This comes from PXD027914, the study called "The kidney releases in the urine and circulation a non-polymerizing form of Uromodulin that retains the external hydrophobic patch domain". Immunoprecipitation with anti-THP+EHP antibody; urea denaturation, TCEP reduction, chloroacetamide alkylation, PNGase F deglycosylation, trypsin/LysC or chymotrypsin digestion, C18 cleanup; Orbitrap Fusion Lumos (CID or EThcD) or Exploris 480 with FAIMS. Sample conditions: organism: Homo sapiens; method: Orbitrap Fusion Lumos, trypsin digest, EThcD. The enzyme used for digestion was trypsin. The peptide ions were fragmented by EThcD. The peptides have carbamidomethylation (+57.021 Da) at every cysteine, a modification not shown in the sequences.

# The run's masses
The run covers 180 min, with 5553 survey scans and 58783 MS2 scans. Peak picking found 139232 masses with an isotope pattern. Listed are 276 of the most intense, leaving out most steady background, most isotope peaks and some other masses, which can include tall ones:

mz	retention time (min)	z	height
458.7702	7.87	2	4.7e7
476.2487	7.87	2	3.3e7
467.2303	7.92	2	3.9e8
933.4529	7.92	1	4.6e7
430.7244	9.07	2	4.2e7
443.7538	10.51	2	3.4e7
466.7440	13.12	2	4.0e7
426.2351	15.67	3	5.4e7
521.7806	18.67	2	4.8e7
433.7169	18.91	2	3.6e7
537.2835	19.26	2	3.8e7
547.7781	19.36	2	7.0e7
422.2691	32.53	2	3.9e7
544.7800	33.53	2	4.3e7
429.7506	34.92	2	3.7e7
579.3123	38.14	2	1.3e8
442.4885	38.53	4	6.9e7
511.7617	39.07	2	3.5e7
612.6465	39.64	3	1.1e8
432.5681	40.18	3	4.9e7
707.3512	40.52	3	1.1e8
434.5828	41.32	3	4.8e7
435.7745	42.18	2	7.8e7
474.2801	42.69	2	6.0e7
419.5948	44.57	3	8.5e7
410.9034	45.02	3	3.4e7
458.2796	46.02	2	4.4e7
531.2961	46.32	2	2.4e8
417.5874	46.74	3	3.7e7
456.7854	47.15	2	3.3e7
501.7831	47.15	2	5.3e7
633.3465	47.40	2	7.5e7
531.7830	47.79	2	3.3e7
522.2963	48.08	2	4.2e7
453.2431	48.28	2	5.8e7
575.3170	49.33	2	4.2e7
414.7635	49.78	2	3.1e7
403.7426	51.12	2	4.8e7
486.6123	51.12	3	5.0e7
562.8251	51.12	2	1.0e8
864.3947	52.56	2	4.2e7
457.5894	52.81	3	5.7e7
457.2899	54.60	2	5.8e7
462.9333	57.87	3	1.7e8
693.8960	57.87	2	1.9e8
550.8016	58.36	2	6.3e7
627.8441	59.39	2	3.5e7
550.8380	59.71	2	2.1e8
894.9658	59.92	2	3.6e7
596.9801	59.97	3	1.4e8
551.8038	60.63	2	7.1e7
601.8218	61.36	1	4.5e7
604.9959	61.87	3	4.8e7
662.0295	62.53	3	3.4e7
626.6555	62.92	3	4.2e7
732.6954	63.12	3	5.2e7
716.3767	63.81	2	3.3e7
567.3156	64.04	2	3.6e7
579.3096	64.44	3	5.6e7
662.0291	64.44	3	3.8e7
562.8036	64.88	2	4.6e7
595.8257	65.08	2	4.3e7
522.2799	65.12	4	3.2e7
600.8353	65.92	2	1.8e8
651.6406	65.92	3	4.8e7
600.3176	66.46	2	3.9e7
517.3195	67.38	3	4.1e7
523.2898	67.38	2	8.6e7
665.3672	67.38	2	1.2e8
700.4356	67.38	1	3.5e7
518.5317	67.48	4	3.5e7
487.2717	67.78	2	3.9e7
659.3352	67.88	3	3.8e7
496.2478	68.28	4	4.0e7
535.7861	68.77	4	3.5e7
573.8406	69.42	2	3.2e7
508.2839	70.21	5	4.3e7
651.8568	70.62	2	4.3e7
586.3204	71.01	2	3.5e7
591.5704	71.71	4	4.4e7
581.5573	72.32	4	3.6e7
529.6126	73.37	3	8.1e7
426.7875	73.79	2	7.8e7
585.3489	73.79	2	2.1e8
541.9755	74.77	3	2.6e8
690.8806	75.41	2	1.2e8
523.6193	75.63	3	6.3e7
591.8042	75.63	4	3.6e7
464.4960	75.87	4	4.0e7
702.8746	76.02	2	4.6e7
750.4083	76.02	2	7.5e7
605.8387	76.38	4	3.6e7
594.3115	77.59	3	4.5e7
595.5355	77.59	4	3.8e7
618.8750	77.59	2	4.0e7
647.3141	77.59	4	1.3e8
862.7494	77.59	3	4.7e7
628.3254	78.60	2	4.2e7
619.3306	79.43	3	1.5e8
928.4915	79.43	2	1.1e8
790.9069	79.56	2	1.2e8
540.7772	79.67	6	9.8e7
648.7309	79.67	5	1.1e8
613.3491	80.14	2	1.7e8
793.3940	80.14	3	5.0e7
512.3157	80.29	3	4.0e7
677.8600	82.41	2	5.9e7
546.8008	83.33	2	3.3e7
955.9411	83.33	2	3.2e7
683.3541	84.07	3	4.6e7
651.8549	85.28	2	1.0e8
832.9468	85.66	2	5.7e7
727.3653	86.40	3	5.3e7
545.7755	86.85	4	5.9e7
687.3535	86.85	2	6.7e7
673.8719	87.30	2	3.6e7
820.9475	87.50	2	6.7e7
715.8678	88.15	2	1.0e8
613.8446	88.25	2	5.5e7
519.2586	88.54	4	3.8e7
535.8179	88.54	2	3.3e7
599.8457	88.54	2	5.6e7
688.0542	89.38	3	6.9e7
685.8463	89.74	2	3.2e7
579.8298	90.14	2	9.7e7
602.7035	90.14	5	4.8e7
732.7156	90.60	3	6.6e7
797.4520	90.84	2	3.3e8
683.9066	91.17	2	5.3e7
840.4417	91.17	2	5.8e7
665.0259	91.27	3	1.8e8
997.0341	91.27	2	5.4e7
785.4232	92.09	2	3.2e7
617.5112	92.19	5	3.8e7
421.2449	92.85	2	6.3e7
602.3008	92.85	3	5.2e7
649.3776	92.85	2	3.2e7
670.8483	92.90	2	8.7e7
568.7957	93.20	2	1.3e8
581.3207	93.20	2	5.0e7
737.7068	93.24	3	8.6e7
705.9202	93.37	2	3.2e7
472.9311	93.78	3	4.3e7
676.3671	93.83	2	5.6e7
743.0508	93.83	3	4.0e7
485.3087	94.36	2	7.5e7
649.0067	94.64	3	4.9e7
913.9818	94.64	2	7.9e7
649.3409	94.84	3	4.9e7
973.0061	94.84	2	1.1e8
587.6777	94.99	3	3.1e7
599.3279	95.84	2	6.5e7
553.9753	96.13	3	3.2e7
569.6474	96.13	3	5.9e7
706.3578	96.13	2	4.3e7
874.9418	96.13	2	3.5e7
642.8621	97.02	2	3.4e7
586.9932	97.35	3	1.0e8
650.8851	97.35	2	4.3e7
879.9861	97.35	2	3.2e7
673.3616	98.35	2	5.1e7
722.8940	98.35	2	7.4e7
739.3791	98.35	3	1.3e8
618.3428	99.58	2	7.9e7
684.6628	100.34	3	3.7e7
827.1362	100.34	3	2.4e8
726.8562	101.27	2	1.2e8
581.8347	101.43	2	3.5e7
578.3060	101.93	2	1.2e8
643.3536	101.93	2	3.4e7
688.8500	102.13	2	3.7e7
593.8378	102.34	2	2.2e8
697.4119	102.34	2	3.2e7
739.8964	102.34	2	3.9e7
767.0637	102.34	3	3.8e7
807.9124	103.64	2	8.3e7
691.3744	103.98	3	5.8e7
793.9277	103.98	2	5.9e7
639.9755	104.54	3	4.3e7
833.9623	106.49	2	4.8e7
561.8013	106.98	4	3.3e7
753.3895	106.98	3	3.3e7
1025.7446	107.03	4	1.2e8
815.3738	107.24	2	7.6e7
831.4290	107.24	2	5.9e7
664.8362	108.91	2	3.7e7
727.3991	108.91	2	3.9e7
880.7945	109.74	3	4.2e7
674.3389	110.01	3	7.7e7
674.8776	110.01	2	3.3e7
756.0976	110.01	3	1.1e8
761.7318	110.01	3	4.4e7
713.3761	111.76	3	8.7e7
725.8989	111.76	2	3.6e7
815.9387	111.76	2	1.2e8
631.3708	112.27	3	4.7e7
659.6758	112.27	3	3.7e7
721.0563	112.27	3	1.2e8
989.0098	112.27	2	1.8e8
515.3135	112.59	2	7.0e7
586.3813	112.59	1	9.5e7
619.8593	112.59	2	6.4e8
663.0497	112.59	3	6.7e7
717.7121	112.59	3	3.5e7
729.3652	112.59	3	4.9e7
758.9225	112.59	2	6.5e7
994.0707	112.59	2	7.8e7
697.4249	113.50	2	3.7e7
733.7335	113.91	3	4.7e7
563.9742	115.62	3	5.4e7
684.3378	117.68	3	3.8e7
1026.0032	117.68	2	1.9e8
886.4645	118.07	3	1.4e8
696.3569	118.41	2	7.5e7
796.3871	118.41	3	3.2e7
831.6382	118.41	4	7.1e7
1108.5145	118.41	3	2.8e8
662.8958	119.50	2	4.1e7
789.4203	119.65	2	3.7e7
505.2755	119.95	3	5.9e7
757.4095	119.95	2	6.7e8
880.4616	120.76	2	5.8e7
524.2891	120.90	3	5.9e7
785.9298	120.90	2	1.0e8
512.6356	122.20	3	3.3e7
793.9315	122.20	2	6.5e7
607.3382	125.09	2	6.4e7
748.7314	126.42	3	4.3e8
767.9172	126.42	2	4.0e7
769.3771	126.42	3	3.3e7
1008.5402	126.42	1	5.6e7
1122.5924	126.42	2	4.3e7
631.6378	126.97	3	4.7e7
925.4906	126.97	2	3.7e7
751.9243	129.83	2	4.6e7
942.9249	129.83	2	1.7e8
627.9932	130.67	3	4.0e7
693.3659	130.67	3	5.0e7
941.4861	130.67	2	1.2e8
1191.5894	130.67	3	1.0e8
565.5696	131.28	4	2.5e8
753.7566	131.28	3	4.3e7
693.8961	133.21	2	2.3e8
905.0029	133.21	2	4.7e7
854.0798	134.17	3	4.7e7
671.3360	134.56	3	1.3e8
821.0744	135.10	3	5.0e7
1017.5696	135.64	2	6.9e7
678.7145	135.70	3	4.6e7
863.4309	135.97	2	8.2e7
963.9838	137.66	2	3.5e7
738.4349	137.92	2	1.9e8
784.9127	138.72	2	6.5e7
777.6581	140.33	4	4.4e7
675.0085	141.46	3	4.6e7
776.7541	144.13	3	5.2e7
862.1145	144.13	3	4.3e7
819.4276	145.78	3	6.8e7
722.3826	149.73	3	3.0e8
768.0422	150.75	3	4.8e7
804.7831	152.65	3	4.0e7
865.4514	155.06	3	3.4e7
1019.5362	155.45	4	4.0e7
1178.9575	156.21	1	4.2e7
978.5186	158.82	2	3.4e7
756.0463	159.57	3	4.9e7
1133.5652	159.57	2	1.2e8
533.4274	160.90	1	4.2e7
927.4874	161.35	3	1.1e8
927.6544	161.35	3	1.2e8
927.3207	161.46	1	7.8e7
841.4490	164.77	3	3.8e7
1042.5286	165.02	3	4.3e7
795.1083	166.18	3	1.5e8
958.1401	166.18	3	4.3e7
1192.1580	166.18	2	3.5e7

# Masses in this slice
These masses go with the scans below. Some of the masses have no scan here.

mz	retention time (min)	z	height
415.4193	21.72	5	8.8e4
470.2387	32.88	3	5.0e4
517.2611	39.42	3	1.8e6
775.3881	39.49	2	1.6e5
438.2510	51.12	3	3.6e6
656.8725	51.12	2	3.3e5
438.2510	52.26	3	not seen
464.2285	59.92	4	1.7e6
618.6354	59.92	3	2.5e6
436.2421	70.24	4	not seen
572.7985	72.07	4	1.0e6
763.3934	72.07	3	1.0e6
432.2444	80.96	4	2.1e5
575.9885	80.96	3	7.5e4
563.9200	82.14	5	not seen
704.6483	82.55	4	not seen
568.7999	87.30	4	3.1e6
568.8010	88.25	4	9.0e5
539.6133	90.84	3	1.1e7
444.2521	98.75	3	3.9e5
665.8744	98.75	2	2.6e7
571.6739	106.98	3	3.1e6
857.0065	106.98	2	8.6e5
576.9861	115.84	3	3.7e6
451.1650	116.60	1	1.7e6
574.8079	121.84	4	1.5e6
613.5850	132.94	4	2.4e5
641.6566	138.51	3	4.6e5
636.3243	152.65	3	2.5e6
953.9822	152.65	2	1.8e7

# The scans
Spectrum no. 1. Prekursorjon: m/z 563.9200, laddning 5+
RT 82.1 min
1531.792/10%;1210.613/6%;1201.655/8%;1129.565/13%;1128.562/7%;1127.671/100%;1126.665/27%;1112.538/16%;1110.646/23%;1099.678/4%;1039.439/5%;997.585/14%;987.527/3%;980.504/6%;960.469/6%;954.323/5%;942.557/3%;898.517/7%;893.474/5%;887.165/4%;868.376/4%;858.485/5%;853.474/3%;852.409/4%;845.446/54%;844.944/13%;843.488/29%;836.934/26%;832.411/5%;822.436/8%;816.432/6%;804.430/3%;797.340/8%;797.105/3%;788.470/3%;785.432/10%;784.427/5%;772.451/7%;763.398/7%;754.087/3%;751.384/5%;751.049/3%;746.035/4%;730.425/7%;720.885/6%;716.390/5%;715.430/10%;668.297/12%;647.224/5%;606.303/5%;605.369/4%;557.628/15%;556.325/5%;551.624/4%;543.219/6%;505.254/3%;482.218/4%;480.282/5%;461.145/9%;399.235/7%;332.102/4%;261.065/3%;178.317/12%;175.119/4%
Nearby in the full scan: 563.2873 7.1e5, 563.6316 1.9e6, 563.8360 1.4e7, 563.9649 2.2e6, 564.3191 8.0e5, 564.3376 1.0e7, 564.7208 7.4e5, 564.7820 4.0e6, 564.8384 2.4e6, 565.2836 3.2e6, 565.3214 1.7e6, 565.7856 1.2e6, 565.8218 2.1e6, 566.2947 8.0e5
Assignment: IQLGQLKPGEKLPSESTIVLEHGVSR
Certainty: 0.60
Also possible: something else [0.40]
Fragment assignments: y_1 at 175.12, c_11++ at 605.37, z_20+++ at 716.39, z_21+++ at 754.09, z_15++ at 804.43, b_16++ at 853.47

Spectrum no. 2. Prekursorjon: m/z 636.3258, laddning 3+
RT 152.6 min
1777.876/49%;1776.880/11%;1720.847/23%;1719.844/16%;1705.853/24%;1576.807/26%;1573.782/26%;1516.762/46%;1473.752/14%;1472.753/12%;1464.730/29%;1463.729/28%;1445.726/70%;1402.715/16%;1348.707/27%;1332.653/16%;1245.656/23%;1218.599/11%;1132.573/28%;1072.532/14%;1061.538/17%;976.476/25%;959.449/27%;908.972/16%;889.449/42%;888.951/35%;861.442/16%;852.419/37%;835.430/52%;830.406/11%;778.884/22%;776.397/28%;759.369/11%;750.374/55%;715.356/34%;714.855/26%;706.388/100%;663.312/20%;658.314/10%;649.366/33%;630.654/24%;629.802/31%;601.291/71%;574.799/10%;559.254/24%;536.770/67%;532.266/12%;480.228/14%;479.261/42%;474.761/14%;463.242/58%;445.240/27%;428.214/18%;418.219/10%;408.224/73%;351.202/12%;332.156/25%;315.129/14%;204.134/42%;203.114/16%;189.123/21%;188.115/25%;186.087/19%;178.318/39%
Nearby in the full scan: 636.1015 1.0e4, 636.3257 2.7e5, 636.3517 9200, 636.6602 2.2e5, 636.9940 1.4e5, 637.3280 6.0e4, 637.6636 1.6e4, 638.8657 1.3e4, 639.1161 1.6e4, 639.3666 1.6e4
Assignment: NAELMSLAEIEGGIAGFGK
Certainty: 0.99
Fragment assignments: b_2 at 186.09, z_2 at 188.12, z_2+H at 189.12, c_2 at 203.11, y_2 at 204.13, b_3 at 315.13, c_3 at 332.16, y_3 at 351.20, y_4 at 408.22, y_9++ at 418.22, b_4 at 428.21, c_4 at 445.24, z_5 at 463.24, y_10++ at 474.76, y_5 at 479.26, b_5 at 559.25, y_12++ at 574.80, p-NH3+++ at 630.65, y_7 at 649.37, c_6 at 663.31, y_8 at 706.39, b_7 at 759.37, c_7 at 776.40, b_8 at 830.41, y_9 at 835.43, y_17++ at 861.44, z_18++ at 888.95, z_18++ isotope at 889.45, b_9 at 959.45, c_9 at 976.48, z_11 at 1061.54, b_10 at 1072.53, z_12 at 1132.57, c_11 at 1218.60, z_13 at 1245.66, c_13 at 1332.65, y_14 at 1348.71, c_14 at 1445.73, z_15 at 1463.73, z_15+H at 1464.73, c_15 at 1516.76, c_16 at 1573.78, z_16 at 1576.81, z_17 at 1705.85, c_17-H at 1719.84, c_17 at 1720.85, z_18 at 1776.88, c_18 at 1777.88

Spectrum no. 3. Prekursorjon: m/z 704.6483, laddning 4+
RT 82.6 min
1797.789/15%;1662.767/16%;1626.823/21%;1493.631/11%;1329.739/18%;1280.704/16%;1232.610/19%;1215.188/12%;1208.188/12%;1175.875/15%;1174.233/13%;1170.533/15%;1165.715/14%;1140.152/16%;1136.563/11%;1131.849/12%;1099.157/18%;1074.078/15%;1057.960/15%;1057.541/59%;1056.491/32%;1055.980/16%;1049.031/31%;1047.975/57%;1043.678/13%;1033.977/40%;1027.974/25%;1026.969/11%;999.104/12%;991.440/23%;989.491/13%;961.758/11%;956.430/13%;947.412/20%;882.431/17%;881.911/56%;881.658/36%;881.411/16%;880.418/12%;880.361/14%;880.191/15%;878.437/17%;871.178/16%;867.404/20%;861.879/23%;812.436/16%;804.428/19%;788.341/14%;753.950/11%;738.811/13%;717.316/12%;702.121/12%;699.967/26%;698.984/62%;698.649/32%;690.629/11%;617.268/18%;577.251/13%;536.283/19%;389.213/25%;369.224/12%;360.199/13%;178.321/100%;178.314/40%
Assignment: IQLGQLKPGEKLPSESTIVLEHGVSR
Certainty: 0.60
Also possible: something else [0.40]
Fragment assignments: c_14++ at 753.95, z_15++ at 804.43, y_15++ at 812.44, z_20++ at 1074.08, c_22++ at 1208.19, c_25++ at 1329.74

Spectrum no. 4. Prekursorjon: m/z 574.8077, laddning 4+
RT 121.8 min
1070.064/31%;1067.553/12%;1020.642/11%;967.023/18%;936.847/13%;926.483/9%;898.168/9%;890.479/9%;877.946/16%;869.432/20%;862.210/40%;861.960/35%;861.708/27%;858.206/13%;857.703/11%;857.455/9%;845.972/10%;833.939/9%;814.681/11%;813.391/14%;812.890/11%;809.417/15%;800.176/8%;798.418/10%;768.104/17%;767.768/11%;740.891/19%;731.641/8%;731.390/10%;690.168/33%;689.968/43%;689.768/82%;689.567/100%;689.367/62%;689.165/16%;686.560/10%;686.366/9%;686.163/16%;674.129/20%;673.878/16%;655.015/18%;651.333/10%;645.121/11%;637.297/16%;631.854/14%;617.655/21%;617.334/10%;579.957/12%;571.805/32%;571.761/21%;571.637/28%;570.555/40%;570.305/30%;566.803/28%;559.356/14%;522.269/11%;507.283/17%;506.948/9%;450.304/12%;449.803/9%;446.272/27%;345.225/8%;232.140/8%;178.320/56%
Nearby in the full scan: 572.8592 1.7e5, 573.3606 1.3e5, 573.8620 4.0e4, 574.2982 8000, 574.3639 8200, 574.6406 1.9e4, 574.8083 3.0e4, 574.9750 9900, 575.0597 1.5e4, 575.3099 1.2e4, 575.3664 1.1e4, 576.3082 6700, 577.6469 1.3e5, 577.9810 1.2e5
Assignment: FAEGWLKDHPGDASLLLTLGR
Certainty: 0.90
Fragment assignments: y_2 at 232.14, y_3 at 345.23, y_4 at 446.27, y_5 at 559.36, p-H2O++++ at 570.31, p-NH3++++ at 570.56, b_16+++ at 579.96, b_17+++ at 617.66, b_18+++ at 651.33, b_15++ at 812.89, b_15++ isotope at 813.39, b_16++ at 869.43, c_16++ at 877.95, z_18++ at 967.02, c_20++ at 1070.06

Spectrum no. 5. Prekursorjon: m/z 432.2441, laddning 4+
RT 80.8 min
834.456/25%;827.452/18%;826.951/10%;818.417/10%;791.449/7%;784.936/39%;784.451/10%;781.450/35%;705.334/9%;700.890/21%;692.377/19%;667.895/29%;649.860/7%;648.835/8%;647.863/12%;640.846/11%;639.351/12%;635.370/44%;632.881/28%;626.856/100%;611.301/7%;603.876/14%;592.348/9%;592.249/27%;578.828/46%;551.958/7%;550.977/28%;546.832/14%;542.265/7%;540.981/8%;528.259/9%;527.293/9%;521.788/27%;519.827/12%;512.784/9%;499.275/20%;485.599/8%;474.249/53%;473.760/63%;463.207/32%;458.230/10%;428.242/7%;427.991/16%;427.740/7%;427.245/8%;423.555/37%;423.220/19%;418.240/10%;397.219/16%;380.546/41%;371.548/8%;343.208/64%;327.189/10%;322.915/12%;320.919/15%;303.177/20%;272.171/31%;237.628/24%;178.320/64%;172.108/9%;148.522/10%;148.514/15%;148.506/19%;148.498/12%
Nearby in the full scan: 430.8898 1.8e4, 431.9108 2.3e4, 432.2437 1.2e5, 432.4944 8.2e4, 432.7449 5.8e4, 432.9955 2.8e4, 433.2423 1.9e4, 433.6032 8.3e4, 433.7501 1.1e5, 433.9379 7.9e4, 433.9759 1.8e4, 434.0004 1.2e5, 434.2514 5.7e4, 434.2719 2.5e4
Assignment: ERCELLKLPLMAPR
Certainty: 0.99
Fragment assignments: y_3++ at 172.11, y_4++ at 237.63, y_2 at 272.17, c_2 at 303.18, z_3 at 327.19, y_3 at 343.21, b_9+++ at 380.55, b_10+++ at 418.24, p-H2O++++ at 427.74, z_4 at 458.23, c_3 at 463.21, c_7++ at 473.76, y_4 at 474.25, b_12+++ at 485.60, b_8-H2O++ at 512.78, y_9++ at 519.83, b_8++ at 521.79, c_9++ at 578.83, c_4 at 592.25, b_10++ at 626.86, z_11++ at 632.88, c_10++ at 635.37, b_11++ at 692.38, c_11++ at 700.89, c_5 at 705.33, z_7 at 781.45, c_13++ at 784.94, c_6 at 818.42

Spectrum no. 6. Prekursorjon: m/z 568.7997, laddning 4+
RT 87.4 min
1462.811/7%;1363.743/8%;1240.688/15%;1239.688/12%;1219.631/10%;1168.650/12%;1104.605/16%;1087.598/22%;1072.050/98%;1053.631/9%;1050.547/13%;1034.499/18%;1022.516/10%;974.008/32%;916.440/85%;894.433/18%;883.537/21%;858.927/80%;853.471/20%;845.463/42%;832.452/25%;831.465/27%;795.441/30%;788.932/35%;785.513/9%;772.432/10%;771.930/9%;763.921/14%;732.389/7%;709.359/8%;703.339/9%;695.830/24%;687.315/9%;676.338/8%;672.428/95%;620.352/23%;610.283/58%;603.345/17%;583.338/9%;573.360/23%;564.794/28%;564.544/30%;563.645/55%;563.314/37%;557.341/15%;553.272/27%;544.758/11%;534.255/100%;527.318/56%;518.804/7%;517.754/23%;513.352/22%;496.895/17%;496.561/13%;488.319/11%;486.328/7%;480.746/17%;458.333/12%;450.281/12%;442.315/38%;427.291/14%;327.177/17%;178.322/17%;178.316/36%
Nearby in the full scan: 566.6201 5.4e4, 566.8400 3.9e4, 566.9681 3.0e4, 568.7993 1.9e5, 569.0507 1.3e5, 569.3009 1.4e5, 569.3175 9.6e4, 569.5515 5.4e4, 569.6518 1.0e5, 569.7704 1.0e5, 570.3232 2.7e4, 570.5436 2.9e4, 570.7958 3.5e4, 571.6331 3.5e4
Assignment: HATEPGHVSTAMPGNIVDVLVK
Certainty: 0.95
Fragment assignments: c_3 at 327.18, z_4 at 442.32, y_8++ at 450.28, y_4 at 458.33, b_15+++ at 496.56, b_15+++ isotope at 496.90, c_10++ at 517.75, y_10-NH3++ at 518.80, y_10++ at 527.32, b_16+++ at 534.26, b_11++ at 544.76, c_5 at 553.27, z_5 at 557.34, p-NH3++++ at 564.54, p-NH3++++ isotope at 564.79, y_5 at 573.36, z_12++ at 620.35, y_6 at 672.43, b_20+++ at 676.34, b_14++ at 687.32, c_14++ at 695.83, b_21+++ at 709.36, z_15++ at 763.92, y_15++ at 771.93, y_15++ isotope at 772.43, y_7 at 785.51, z_16++ at 832.45, c_17++ at 858.93, z_8 at 883.54, z_19++ at 974.01, c_20++ at 1022.52, c_10 at 1034.50, y_10 at 1053.63, c_21++ at 1072.05, z_11 at 1168.65, z_12 at 1239.69, z_12+H at 1240.69

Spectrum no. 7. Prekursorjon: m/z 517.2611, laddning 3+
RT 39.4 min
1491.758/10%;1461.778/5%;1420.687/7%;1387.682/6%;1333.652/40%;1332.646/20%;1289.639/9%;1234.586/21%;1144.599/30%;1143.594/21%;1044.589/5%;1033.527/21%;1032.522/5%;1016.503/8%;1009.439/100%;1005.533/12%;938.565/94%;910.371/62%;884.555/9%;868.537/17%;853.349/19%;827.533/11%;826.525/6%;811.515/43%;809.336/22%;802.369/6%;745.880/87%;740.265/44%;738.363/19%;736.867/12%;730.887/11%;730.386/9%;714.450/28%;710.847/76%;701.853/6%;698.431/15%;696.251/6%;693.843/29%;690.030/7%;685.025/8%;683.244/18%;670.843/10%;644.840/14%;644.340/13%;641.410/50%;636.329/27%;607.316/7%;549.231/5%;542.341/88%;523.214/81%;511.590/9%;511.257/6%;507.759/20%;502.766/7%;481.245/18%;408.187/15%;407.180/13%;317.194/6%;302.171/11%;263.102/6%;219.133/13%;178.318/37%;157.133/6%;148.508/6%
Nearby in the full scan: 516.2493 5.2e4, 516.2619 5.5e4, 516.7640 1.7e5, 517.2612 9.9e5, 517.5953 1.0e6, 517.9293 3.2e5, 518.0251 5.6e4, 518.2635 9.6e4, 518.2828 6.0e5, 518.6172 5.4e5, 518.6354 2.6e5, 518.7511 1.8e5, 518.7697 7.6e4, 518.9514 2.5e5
Assignment: FDQDCGIGVKPVSK
Certainty: 0.99
Fragment assignments: z_2+H at 219.13, b_2 at 263.10, z_3 at 317.19, c_3-H at 407.18, c_3 at 408.19, p-H2O+++ at 511.26, p-NH3+++ at 511.59, c_4 at 523.21, z_5 at 542.34, z_12++ at 636.33, z_6 at 641.41, y_12++ at 644.34, y_12++ isotope at 644.84, c_5 at 683.24, z_13++ at 693.84, z_7 at 698.43, y_13++ at 701.85, c_13++ at 710.85, y_7 at 714.45, c_6 at 740.27, z_8 at 811.52, y_8 at 827.53, c_7 at 853.35, z_9 at 868.54, y_9 at 884.56, c_8 at 910.37, c_9 at 1009.44, y_10 at 1044.59, z_11 at 1143.59, z_11+H at 1144.60, c_11 at 1234.59, c_12-H at 1332.65, c_12 at 1333.65, z_13+H at 1387.68, c_13 at 1420.69

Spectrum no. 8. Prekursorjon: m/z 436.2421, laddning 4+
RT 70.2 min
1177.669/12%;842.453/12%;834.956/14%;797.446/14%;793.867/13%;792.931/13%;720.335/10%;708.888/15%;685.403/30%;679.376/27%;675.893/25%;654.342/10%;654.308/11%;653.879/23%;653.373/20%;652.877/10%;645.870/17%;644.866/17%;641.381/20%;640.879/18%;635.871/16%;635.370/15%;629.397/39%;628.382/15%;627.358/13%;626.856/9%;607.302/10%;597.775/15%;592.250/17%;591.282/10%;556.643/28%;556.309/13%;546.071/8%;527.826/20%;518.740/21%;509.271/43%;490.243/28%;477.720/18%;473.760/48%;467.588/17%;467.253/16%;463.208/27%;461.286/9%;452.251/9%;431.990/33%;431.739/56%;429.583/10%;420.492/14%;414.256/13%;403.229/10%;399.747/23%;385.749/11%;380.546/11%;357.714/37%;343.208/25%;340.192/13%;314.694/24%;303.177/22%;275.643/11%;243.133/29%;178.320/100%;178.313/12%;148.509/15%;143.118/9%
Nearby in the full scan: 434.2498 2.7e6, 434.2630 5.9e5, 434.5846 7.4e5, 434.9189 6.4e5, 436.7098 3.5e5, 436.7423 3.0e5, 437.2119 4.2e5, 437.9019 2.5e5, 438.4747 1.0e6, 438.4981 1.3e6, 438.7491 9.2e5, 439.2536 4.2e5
Compared with scan 5, this peptide measures about 15.99 Da heavier. Shared peaks include that scan's b_9+++, b_10++, c_2, c_3, c_4, c_7++, c_10++ and y_3. Shifted by that mass, divided by the ion's charge: that scan's c_11++ to 708.89, c_13++ to 792.93, y_4 to 490.24, y_9++ to 527.83, z_7 to 797.45.
Assignment: ERCELLKLPLM(ox)APR
Certainty: 0.99
Fragment assignments: c_2 at 303.18, y_3 at 343.21, b_9+++ at 380.55, p-H2O++++ at 431.74, p-H2O++++ isotope at 431.99, c_3 at 463.21, b_11+++ at 467.25, b_11+++ isotope at 467.59, c_7++ at 473.76, y_4 at 490.24, y_9++ at 527.83, c_4 at 592.25, b_10++ at 626.86, b_10++ isotope at 627.36, c_10++ at 635.37, c_10++ isotope at 635.87, z_11++ at 640.88, z_11++ isotope at 641.38, c_11++ at 708.89, c_13++ at 792.93, z_7 at 797.45

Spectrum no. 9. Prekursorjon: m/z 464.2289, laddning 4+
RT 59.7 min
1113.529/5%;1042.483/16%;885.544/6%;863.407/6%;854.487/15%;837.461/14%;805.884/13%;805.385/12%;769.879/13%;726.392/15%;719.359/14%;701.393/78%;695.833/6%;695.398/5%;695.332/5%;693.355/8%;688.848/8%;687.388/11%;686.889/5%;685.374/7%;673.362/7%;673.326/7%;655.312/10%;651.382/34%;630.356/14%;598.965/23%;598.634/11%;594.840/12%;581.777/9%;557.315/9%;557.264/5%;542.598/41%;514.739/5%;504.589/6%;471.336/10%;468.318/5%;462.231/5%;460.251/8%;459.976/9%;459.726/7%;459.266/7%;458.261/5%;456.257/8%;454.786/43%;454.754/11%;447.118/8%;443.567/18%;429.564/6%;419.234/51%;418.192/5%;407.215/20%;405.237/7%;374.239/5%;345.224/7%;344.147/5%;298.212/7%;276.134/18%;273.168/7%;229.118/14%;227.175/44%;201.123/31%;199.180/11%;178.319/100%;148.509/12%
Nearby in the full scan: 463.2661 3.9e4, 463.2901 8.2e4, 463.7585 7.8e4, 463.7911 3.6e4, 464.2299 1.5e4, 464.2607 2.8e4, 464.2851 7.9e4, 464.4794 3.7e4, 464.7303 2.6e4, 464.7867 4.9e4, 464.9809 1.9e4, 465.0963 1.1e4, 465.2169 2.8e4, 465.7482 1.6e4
Assignment: DLDGKFSFDAAKPEDAK
Certainty: 0.99
Fragment assignments: a_2 at 201.12, b_2 at 229.12, b_3 at 344.15, z_8++ at 407.22, c_4 at 418.19, p-H2O++++ at 459.73, p-NH3++++ at 459.98, y_15+++ at 542.60, c_10++ at 557.26, z_11++ at 581.78, z_12++ at 655.31, c_6 at 693.36, z_13++ at 719.36, c_14++ at 769.88, z_15++ at 805.39, z_15++ isotope at 805.88, c_9 at 1042.48, c_10 at 1113.53

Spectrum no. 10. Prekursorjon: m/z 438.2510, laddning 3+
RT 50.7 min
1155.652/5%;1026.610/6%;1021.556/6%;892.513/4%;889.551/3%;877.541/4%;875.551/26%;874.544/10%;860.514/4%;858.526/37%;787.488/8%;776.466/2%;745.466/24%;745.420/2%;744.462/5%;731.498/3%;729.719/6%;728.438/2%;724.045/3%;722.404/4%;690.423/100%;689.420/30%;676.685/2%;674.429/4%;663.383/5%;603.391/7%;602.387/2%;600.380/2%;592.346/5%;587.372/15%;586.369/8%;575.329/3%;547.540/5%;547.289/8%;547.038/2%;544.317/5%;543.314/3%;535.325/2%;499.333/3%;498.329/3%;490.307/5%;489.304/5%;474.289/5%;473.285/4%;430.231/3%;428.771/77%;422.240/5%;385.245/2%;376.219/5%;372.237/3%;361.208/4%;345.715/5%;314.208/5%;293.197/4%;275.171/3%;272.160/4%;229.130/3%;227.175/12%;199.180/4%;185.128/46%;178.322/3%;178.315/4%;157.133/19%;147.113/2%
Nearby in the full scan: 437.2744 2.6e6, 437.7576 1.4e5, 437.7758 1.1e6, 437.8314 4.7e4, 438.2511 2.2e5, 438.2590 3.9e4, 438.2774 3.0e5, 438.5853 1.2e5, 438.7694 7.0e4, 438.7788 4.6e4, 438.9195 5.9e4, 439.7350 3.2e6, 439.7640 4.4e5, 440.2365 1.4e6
Assignment: FKELGALLHER
Certainty: 0.90
Fragment assignments: c_2 at 293.20, c_3 at 422.24, c_4 at 535.33, c_5 at 592.35, c_6 at 663.38, z_6 at 722.40, c_7 at 776.47, c_8 at 889.55, z_8 at 892.51, z_9 at 1021.56, c_9 at 1026.61, c_10 at 1155.65
Probably co-isolated: ALSLLTGAK (2+), giving y_1 at 147.11, b_2 at 185.13, b_3 at 272.16, y_3 at 275.17, y_4 at 376.22, b_4 at 385.25, y_5 at 489.30, b_5 at 498.33, y_6 at 602.39, y_7 at 689.42

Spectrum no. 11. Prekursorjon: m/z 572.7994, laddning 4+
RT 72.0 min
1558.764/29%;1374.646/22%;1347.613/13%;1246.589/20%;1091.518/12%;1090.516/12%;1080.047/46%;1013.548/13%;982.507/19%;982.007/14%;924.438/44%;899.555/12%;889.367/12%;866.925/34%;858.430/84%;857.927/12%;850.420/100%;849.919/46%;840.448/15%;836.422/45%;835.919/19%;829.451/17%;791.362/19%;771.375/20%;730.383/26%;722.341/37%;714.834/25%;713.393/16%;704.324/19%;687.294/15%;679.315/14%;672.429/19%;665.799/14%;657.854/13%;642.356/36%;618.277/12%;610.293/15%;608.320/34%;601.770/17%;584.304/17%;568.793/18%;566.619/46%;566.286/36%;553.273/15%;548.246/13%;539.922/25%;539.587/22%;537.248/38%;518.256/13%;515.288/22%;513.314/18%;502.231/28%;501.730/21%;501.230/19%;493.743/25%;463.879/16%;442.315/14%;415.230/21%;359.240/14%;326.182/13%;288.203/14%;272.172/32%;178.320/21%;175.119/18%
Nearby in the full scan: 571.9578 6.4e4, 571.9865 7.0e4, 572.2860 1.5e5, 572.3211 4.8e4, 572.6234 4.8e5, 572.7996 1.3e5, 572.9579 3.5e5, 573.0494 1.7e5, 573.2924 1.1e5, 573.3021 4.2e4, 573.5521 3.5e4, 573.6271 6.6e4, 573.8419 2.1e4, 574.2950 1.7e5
Compared with scan 6, this peptide measures about 16.00 Da heavier. The peaks in common include scan 6's c_5, y_6 and z_4. Moved by the same mass, divided by the ion's charge: that scan's b_16+++ to 539.59, c_17++ to 866.93, c_21++ to 1080.05, z_16++ to 840.45, z_19++ to 982.01.
Assignment: HATEPGHVSTAM(ox)PGNIVDVLVK
Certainty: 0.90
Fragment assignments: z_4 at 442.32, b_14+++ at 463.88, b_16+++ at 539.59, b_16+++ isotope at 539.92, c_5 at 553.27, c_6 at 610.29, b_12++ at 618.28, y_6 at 672.43, z_16++ at 840.45, c_17++ at 866.93, y_8 at 899.56, c_18++ at 924.44, z_19++ at 982.01, z_19++ isotope at 982.51, c_21++ at 1080.05
Probably co-isolated: GGASEVGESIVDQQALR (3+), giving y_1 at 175.12, y_2 at 288.20, y_3 at 359.24, b_6 at 501.23, b_8 at 687.29, y_6 at 730.38, y_7 at 829.45

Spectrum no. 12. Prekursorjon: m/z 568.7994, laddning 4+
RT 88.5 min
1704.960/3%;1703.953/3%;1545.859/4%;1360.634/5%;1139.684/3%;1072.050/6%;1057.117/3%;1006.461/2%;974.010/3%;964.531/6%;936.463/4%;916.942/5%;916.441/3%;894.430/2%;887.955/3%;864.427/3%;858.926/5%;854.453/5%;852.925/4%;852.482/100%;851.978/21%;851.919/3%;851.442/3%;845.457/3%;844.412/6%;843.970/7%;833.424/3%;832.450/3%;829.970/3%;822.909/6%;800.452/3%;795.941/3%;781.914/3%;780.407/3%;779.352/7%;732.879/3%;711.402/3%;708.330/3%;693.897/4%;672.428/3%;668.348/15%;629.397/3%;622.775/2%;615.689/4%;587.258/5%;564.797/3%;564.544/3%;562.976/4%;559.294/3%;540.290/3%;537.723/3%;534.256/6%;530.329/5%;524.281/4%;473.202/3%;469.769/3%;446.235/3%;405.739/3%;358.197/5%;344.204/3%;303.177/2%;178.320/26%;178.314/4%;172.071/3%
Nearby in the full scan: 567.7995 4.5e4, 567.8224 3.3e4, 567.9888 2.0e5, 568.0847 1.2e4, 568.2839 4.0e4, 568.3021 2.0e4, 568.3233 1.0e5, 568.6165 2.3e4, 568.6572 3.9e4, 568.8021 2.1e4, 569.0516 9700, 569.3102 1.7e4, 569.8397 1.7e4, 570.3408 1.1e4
The same precursor as scan 6. Shared peaks include that scan's b_16+++, c_17++, c_21++, y_6, z_16++ and z_19++.
Assignment: HATEPGHVSTAMPGNIVDVLVK
Certainty: 0.90
Fragment assignments: b_16+++ at 534.26, p-NH3++++ at 564.54, p-NH3++++ isotope at 564.80, y_6 at 672.43, z_16++ at 832.45, c_17++ at 858.93, z_19++ at 974.01, c_21++ at 1072.05

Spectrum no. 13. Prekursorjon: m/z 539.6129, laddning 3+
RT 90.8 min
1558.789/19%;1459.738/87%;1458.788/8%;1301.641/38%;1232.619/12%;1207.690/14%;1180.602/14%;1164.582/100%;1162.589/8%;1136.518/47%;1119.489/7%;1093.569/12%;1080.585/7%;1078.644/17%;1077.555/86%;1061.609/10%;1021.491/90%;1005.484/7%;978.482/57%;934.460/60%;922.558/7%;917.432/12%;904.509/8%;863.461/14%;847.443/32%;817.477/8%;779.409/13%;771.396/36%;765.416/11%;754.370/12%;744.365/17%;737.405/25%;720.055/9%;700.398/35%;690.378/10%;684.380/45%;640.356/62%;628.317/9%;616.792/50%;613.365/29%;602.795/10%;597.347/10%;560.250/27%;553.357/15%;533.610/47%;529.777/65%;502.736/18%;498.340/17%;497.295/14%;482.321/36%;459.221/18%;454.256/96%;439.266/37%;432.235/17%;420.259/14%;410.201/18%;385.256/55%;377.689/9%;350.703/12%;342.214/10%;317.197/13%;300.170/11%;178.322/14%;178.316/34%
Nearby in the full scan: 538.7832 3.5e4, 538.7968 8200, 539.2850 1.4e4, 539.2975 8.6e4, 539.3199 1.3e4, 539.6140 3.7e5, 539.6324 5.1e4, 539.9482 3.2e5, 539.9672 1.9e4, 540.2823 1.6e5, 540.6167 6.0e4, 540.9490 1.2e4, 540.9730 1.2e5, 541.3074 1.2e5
Assignment: LWHSVMYSDLPIR
Certainty: 0.75
Also possible: LWHSVMYSDLPLR [0.25]
The I/L forms fit the peaks equally well.
Fragment assignments (best match): b_2 at 300.17, c_2 at 317.20, y_6++ at 350.70, b_6++ at 377.69, y_3 at 385.26, y_7++ at 432.24, c_3 at 454.26, b_7++ at 459.22, z_4 at 482.32, y_4 at 498.34, b_8++ at 502.74, p-H2O+++ at 533.61, b_9++ at 560.25, z_5 at 597.35, y_5 at 613.37, b_10++ at 616.79, c_5 at 640.36, z_6 at 684.38, y_6 at 700.40, z_12++ at 744.37, b_6 at 754.37, c_6 at 771.40, z_7 at 847.44, y_7 at 863.46, b_7 at 917.43, c_7 at 934.46, z_8 at 978.48, c_8 at 1021.49, z_9 at 1077.56, y_9 at 1093.57, b_9 at 1119.49, c_9 at 1136.52, y_10-H2O at 1162.59, z_10 at 1164.58, y_10 at 1180.60, z_11 at 1301.64, c_12 at 1459.74

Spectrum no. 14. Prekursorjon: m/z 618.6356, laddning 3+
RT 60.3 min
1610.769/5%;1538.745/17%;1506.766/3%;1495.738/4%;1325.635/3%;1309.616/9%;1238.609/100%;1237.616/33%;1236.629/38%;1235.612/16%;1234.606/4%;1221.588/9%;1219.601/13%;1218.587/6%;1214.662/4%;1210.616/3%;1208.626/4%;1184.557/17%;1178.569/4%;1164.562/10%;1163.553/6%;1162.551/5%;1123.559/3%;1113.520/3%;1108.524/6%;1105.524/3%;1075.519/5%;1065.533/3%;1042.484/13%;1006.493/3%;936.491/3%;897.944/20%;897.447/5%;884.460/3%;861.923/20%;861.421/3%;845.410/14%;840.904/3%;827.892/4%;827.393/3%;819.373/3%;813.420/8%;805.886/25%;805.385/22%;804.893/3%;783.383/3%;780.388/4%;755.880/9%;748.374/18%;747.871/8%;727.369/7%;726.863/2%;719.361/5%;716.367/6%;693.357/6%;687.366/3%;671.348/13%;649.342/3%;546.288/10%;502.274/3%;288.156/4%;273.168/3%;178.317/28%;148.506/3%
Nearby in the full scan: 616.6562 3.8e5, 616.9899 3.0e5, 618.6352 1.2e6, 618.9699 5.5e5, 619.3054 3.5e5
The same neutral mass as scan 9, at another charge. Shared peaks include that scan's c_6, c_9, c_10, z_13++ and z_15++.
Assignment: DLDGKFSFDAAKPEDAK
Certainty: 0.99
Fragment assignments: c_5 at 546.29, z_6 at 671.35, y_6 at 687.37, c_6 at 693.36, z_13++ at 719.36, y_13++ at 727.37, z_14++ at 747.87, y_14++ at 755.88, c_7 at 780.39, z_15++ at 805.39, z_15++ isotope at 805.89, z_8 at 813.42, c_15++ at 827.39, c_15++ isotope at 827.89, y_16-NH3++ at 861.42, z_16++ at 861.92, c_9 at 1042.48, z_10 at 1075.52, c_10 at 1113.52, z_11 at 1162.55, z_11+H at 1163.55, y_11 at 1178.57, c_11 at 1184.56, z_12 at 1309.62, y_12 at 1325.64, z_14+H at 1495.74, c_14 at 1538.75, z_15+H at 1610.77

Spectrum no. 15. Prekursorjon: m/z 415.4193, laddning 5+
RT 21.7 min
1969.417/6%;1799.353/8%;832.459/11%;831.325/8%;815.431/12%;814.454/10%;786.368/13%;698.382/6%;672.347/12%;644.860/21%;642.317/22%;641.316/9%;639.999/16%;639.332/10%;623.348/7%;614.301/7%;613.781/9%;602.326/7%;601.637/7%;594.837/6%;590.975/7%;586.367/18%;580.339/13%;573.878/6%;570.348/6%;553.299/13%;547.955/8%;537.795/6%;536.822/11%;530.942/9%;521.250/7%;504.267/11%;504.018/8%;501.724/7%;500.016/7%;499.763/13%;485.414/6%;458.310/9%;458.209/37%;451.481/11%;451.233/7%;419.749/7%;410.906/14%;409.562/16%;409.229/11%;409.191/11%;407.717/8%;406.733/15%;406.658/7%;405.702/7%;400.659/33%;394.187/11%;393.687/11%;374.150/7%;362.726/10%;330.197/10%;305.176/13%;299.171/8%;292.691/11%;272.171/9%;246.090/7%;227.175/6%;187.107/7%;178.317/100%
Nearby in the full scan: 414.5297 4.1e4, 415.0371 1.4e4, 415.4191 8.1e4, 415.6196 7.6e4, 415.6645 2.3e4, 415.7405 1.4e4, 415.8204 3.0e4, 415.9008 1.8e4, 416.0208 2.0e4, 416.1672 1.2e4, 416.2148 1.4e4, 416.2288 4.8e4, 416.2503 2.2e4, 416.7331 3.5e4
Assignment: MRESHQESKPLIHLDPR
Certainty: 0.99
Fragment assignments: y_2 at 272.17, c_2 at 305.18, c_6++ at 393.69, c_6++ isotope at 394.19, c_7++ at 458.21, c_8++ at 501.72, c_4 at 521.25, c_13+++ at 530.94, z_9++ at 536.82, z_10++ at 580.34, c_10++ at 614.30, c_16+++ at 639.33, z_11++ at 644.86, c_6 at 786.37

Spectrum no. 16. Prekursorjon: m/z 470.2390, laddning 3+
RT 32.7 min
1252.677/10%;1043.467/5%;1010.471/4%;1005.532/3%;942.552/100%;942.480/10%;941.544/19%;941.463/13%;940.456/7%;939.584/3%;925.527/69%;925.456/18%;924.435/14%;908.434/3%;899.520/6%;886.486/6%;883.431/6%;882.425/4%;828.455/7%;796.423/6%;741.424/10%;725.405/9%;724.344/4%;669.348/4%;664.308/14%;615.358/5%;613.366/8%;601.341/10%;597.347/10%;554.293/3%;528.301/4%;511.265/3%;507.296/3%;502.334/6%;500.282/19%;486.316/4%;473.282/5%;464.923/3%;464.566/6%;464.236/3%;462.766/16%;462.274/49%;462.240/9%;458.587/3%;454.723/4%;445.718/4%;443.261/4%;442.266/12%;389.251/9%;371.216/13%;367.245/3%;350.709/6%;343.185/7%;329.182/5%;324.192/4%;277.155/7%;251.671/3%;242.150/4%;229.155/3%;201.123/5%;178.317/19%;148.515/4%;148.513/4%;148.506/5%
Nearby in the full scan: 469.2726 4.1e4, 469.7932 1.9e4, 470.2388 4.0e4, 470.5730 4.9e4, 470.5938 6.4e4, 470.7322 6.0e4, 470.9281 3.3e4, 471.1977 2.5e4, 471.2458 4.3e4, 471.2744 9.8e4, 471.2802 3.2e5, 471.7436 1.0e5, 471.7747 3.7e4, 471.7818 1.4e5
Assignment: VLHEMNPDGQLR
Certainty: 0.80
Also possible: something else [0.20]
Fragment assignments: y_6++ at 343.19, c_3 at 367.25, p-H2O+++ at 464.24, p-NH3+++ at 464.57, y_4 at 473.28, z_6 at 669.35, b_6 at 724.34, c_9 at 1010.47, z_9 at 1043.47

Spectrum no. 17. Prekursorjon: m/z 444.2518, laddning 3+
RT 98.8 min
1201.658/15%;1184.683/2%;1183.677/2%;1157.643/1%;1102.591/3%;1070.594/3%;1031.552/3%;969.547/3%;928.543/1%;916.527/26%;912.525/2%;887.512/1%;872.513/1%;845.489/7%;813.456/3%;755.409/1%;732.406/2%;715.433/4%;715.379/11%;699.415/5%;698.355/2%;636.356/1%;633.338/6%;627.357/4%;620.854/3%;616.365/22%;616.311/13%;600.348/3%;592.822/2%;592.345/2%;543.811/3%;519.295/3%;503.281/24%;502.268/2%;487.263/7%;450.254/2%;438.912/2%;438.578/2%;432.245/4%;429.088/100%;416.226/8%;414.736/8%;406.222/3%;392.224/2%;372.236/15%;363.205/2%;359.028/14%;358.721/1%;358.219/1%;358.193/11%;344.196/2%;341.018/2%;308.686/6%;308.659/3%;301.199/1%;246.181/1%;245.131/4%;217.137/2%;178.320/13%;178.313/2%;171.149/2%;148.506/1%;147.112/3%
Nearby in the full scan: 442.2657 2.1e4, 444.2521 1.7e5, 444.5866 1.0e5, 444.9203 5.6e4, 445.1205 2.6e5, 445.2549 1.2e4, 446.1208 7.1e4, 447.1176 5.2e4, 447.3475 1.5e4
Assignment: MLTGVNVLADAVK
Certainty: 0.99
Fragment assignments: y_1 at 147.11, a_2 at 217.14, b_2 at 245.13, y_2 at 246.18, z_3 at 301.20, y_6++ at 308.69, y_7++ at 358.22, c_3 at 363.21, z_4 at 416.23, y_4 at 432.25, p-NH3+++ at 438.58, p-NH3+++ isotope at 438.91, z_5 at 487.26, b_5 at 502.27, y_5 at 503.28, c_5 at 519.30, y_11++ at 543.81, z_12++ at 592.35, z_6 at 600.35, b_6 at 616.31, y_6 at 616.37, c_6 at 633.34, b_7-NH3 at 698.36, z_7 at 699.42, b_7 at 715.38, y_7 at 715.43, c_7 at 732.41, z_8 at 813.46, c_8 at 845.49, z_9 at 912.53, c_9 at 916.53, y_9 at 928.54, z_10 at 969.55, c_10 at 1031.55, z_11 at 1070.59, c_11 at 1102.59, z_12 at 1183.68, z_12+H at 1184.68, c_12 at 1201.66

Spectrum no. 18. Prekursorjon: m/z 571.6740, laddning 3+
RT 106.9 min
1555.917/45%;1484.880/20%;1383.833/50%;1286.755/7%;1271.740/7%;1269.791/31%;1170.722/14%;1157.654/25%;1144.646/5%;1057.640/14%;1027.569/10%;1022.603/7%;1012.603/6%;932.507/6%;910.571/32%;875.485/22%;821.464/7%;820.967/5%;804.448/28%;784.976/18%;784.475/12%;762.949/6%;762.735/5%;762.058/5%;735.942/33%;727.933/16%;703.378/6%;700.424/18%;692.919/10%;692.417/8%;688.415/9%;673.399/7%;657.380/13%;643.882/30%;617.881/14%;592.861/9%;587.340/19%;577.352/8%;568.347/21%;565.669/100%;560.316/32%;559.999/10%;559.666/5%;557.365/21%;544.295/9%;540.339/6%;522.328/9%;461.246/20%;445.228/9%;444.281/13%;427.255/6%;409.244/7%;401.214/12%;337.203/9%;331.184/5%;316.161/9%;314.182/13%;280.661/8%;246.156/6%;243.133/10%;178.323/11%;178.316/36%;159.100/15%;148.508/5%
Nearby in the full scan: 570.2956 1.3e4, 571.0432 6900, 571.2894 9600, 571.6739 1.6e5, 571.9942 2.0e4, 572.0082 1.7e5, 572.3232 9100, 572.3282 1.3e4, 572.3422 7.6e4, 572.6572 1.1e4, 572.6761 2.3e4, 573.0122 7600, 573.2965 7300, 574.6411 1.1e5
Assignment: ELALLKPGAFIVNTAR
Certainty: 0.99
Fragment assignments: z_1 at 159.10, b_2 at 243.13, y_2 at 246.16, y_5++ at 280.66, z_3 at 331.18, y_6++ at 337.20, b_4-H2O at 409.24, b_4 at 427.26, c_4 at 444.28, z_4 at 445.23, y_4 at 461.25, b_5-H2O at 522.33, b_5 at 540.34, z_5 at 544.30, c_5 at 557.37, y_5 at 560.32, p-H2O+++ at 565.67, b_11-H2O++ at 568.35, b_11++ at 577.35, y_11++ at 587.34, b_12-H2O++ at 617.88, y_12++ at 643.88, z_6 at 657.38, y_6 at 673.40, c_13++ at 692.42, c_13++ isotope at 692.92, y_13++ at 700.42, z_14++ at 727.93, y_14++ at 735.94, z_15++ at 784.48, z_15++ isotope at 784.98, z_7 at 804.45, z_8 at 875.49, c_9 at 910.57, z_9 at 932.51, b_10-H2O at 1022.60, y_10-H2O at 1027.57, c_10 at 1057.64, z_11 at 1157.65, c_11 at 1170.72, c_12 at 1269.79, z_12+H at 1271.74, y_12 at 1286.76, c_13 at 1383.83, c_14 at 1484.88, c_15 at 1555.92

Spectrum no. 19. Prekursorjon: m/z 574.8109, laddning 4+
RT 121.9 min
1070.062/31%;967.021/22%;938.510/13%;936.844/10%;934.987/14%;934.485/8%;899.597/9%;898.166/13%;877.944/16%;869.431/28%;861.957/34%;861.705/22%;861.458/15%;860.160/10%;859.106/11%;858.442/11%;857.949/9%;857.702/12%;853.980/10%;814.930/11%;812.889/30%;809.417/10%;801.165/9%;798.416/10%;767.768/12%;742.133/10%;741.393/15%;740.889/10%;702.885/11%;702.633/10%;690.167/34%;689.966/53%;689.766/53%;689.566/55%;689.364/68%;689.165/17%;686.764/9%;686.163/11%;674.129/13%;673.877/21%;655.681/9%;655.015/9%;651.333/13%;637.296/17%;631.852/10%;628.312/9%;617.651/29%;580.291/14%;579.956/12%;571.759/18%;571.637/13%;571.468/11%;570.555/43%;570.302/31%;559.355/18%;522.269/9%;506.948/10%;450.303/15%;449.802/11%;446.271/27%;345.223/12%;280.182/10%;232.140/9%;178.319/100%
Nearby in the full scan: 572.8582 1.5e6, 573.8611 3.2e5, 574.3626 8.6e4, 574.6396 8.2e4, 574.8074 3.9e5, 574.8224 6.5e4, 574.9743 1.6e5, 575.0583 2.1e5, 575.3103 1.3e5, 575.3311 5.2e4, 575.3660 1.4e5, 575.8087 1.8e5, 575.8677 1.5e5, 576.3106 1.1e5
Same precursor as scan 4 and at about the same time. The peaks in common include scan 4's b_18+++, c_16++, c_20++, y_2, y_3, y_4, y_5 and z_18++.
Assignment: FAEGWLKDHPGDASLLLTLGR
Certainty: 0.90
Fragment assignments: y_2 at 232.14, y_5++ at 280.18, y_3 at 345.22, y_4 at 446.27, y_5 at 559.36, p-H2O++++ at 570.30, p-NH3++++ at 570.56, b_16+++ at 579.96, b_16+++ isotope at 580.29, b_17+++ at 617.65, c_11++ at 628.31, b_18+++ at 651.33, b_15++ at 812.89, b_16++ at 869.43, c_16++ at 877.94, c_17++ at 934.49, c_17++ isotope at 934.99, z_17++ at 938.51, z_18++ at 967.02, c_20++ at 1070.06

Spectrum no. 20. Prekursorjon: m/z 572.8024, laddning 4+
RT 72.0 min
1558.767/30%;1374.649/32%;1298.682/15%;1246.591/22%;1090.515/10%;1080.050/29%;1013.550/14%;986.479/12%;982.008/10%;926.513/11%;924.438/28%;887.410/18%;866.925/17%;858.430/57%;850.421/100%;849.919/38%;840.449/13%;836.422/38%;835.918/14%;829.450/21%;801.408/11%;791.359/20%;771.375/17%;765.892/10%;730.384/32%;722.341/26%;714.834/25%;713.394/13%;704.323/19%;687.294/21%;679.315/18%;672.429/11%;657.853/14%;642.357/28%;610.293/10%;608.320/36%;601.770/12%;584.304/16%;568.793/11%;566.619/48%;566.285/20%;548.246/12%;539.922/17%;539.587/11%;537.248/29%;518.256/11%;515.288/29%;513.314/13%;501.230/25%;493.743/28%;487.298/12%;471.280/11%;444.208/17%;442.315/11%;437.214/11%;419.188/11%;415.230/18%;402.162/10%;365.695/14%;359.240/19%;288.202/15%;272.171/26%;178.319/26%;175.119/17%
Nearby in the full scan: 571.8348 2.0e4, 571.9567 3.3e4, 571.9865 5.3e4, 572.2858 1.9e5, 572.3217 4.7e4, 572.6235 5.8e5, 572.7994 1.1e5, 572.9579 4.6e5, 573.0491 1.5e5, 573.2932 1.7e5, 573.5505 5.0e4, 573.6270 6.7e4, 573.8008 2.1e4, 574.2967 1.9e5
Same precursor as scan 11 and at about the same time. Shared peaks include scan 11's c_6, c_17++, c_18++, c_21++, y_6, z_4, z_16++ and z_19++.
Assignment: HATEPGHVSTAM(ox)PGNIVDVLVK
Certainty: 0.90
Fragment assignments: z_4 at 442.32, b_16+++ at 539.59, b_16+++ isotope at 539.92, c_6 at 610.29, y_6 at 672.43, z_16++ at 840.45, c_17++ at 866.93, c_18++ at 924.44, z_19++ at 982.01, c_21++ at 1080.05
Probably co-isolated: GGASEVGESIVDQQALR (3+), giving y_1 at 175.12, y_2 at 288.20, y_3 at 359.24, b_5 at 402.16, y_4 at 487.30, b_6 at 501.23, b_8 at 687.29, y_6 at 730.38, y_7 at 829.45, b_10 at 887.41, b_11 at 986.48

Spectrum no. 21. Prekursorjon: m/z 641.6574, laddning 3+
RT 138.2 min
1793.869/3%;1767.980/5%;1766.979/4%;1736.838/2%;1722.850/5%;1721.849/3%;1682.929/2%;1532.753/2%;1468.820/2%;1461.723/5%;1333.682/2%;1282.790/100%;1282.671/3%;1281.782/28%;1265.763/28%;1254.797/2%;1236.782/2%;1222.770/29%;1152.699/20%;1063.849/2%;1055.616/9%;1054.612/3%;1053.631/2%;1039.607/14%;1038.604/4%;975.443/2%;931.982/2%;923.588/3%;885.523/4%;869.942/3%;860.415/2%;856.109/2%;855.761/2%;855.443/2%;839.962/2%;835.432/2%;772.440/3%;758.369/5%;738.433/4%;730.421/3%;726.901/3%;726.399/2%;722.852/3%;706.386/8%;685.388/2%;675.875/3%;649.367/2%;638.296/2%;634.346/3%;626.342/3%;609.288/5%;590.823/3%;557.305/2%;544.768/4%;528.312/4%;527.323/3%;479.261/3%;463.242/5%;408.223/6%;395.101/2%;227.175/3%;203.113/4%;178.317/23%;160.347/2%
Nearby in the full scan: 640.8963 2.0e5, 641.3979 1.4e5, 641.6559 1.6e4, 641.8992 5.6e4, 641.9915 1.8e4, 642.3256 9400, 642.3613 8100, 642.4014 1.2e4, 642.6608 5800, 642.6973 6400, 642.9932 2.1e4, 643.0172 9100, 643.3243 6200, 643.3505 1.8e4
Against scan 2, this peptide measures about 15.99 Da heavier. The peaks in common include scan 2's c_2, y_4, y_5, y_7, y_8, y_9 and z_5. Moved by the same mass: that scan's b_9 to 975.44, c_14 to 1461.72, c_15 to 1532.75, c_17 to 1736.84, c_18 to 1793.87.
Assignment: NAELM(ox)SLAEIEGGIAGFGK
Certainty: 0.90
Fragment assignments: c_2 at 203.11, y_4 at 408.22, z_5 at 463.24, y_5 at 479.26, y_7 at 649.37, y_8 at 706.39, y_9 at 835.43, b_9 at 975.44, c_14 at 1461.72, c_15 at 1532.75, z_17 at 1721.85, z_17+H at 1722.85, c_17 at 1736.84, c_18 at 1793.87

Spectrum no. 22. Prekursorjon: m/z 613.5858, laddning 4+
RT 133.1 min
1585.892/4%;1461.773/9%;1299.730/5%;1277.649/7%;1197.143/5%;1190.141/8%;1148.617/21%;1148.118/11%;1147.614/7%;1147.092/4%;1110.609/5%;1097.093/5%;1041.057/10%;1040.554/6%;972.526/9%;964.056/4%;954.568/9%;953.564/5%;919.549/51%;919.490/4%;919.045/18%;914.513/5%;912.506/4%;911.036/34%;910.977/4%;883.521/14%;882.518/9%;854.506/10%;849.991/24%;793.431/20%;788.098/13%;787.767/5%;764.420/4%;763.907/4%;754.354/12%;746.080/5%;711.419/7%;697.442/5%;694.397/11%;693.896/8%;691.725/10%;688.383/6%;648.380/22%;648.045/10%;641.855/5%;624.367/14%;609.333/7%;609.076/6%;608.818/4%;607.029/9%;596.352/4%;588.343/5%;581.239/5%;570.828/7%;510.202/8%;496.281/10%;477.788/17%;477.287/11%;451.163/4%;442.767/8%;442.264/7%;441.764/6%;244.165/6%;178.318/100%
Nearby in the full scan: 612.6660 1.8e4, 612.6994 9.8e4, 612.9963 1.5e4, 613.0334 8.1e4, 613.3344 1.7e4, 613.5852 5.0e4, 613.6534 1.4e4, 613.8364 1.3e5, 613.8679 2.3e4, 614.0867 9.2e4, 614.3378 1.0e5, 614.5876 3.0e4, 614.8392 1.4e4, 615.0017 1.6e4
Assignment: GSAYMAGVLPIAELARPLDHLTR
Certainty: 0.99
Fragment assignments: z_8++ at 496.28, b_5 at 510.20, b_6 at 581.24, z_10++ at 588.34, y_10++ at 596.35, p-H2O++++ at 609.08, p-NH3++++ at 609.33, y_17+++ at 624.37, y_18+++ at 648.05, y_18+++ isotope at 648.38, z_12++ at 688.38, y_19+++ at 691.73, y_20+++ at 746.08, c_8 at 754.35, z_21+++ at 764.42, z_22+++ at 793.43, z_15++ at 849.99, c_18++ at 914.51, c_20++ at 1040.55, c_20++ isotope at 1041.06, c_21++ at 1097.09, z_20++ at 1110.61, c_22++ at 1147.61, c_22++ isotope at 1148.12, c_12 at 1148.62, c_13 at 1277.65, c_15 at 1461.77, z_14 at 1585.89

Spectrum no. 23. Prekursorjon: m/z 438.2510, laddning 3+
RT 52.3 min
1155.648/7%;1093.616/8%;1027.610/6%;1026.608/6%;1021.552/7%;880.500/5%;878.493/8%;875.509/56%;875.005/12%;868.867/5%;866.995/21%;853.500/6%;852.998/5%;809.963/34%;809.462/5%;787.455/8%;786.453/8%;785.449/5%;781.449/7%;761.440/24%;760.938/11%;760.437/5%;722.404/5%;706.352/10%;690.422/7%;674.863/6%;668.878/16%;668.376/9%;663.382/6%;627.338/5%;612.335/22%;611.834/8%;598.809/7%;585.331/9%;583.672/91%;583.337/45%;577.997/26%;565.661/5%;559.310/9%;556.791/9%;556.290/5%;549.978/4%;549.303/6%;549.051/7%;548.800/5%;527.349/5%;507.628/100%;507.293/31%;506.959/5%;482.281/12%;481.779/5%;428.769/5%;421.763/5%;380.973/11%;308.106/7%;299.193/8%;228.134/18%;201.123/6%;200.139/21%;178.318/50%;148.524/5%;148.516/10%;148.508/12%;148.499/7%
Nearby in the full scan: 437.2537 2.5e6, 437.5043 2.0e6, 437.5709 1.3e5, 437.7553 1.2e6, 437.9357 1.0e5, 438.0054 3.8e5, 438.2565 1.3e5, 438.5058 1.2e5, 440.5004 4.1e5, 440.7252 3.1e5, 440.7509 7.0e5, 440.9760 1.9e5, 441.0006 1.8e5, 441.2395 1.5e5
The same precursor as scan 10, but 2 min later. The peaks in common include scan 10's c_6, c_9, c_10, z_6 and z_9.
Assignment: FKELGALLHER
Certainty: 0.90
Fragment assignments: y_10++ at 583.34, c_6 at 663.38, z_6 at 722.40, z_9 at 1021.55, c_9 at 1026.61, c_9 isotope at 1027.61, c_10 at 1155.65

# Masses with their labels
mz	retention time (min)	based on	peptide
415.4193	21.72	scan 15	MRESHQESKPLIHLDPR
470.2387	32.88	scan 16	VLHEMNPDGQLR (uncertain)
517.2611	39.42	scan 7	FDQDCGIGVKPVSK
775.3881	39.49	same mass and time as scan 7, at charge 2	FDQDCGIGVKPVSK
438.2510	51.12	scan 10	FKELGALLHER
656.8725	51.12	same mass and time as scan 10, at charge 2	FKELGALLHER
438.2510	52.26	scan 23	FKELGALLHER
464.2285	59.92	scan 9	DLDGKFSFDAAKPEDAK
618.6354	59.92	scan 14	DLDGKFSFDAAKPEDAK
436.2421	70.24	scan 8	ERCELLKLPLM(ox)APR
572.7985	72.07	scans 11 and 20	HATEPGHVSTAM(ox)PGNIVDVLVK
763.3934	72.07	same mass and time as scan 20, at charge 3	HATEPGHVSTAM(ox)PGNIVDVLVK
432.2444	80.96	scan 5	ERCELLKLPLMAPR
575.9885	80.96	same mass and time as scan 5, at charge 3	ERCELLKLPLMAPR
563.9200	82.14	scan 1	IQLGQLKPGEKLPSESTIVLEHGVSR (uncertain)
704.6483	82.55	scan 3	IQLGQLKPGEKLPSESTIVLEHGVSR (uncertain)
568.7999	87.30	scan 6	HATEPGHVSTAMPGNIVDVLVK
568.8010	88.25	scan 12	HATEPGHVSTAMPGNIVDVLVK
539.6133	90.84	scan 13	LWHSVMYSDLPIR (I or L uncertain)
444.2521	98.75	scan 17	MLTGVNVLADAVK
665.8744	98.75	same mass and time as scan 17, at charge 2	MLTGVNVLADAVK
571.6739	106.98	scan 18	ELALLKPGAFIVNTAR
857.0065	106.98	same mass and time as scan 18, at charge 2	ELALLKPGAFIVNTAR
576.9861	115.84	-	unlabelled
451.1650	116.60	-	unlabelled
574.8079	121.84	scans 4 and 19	FAEGWLKDHPGDASLLLTLGR
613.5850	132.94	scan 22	GSAYMAGVLPIAELARPLDHLTR
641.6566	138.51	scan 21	NAELM(ox)SLAEIEGGIAGFGK
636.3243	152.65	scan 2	NAELMSLAEIEGGIAGFGK
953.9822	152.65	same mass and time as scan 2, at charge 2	NAELMSLAEIEGGIAGFGK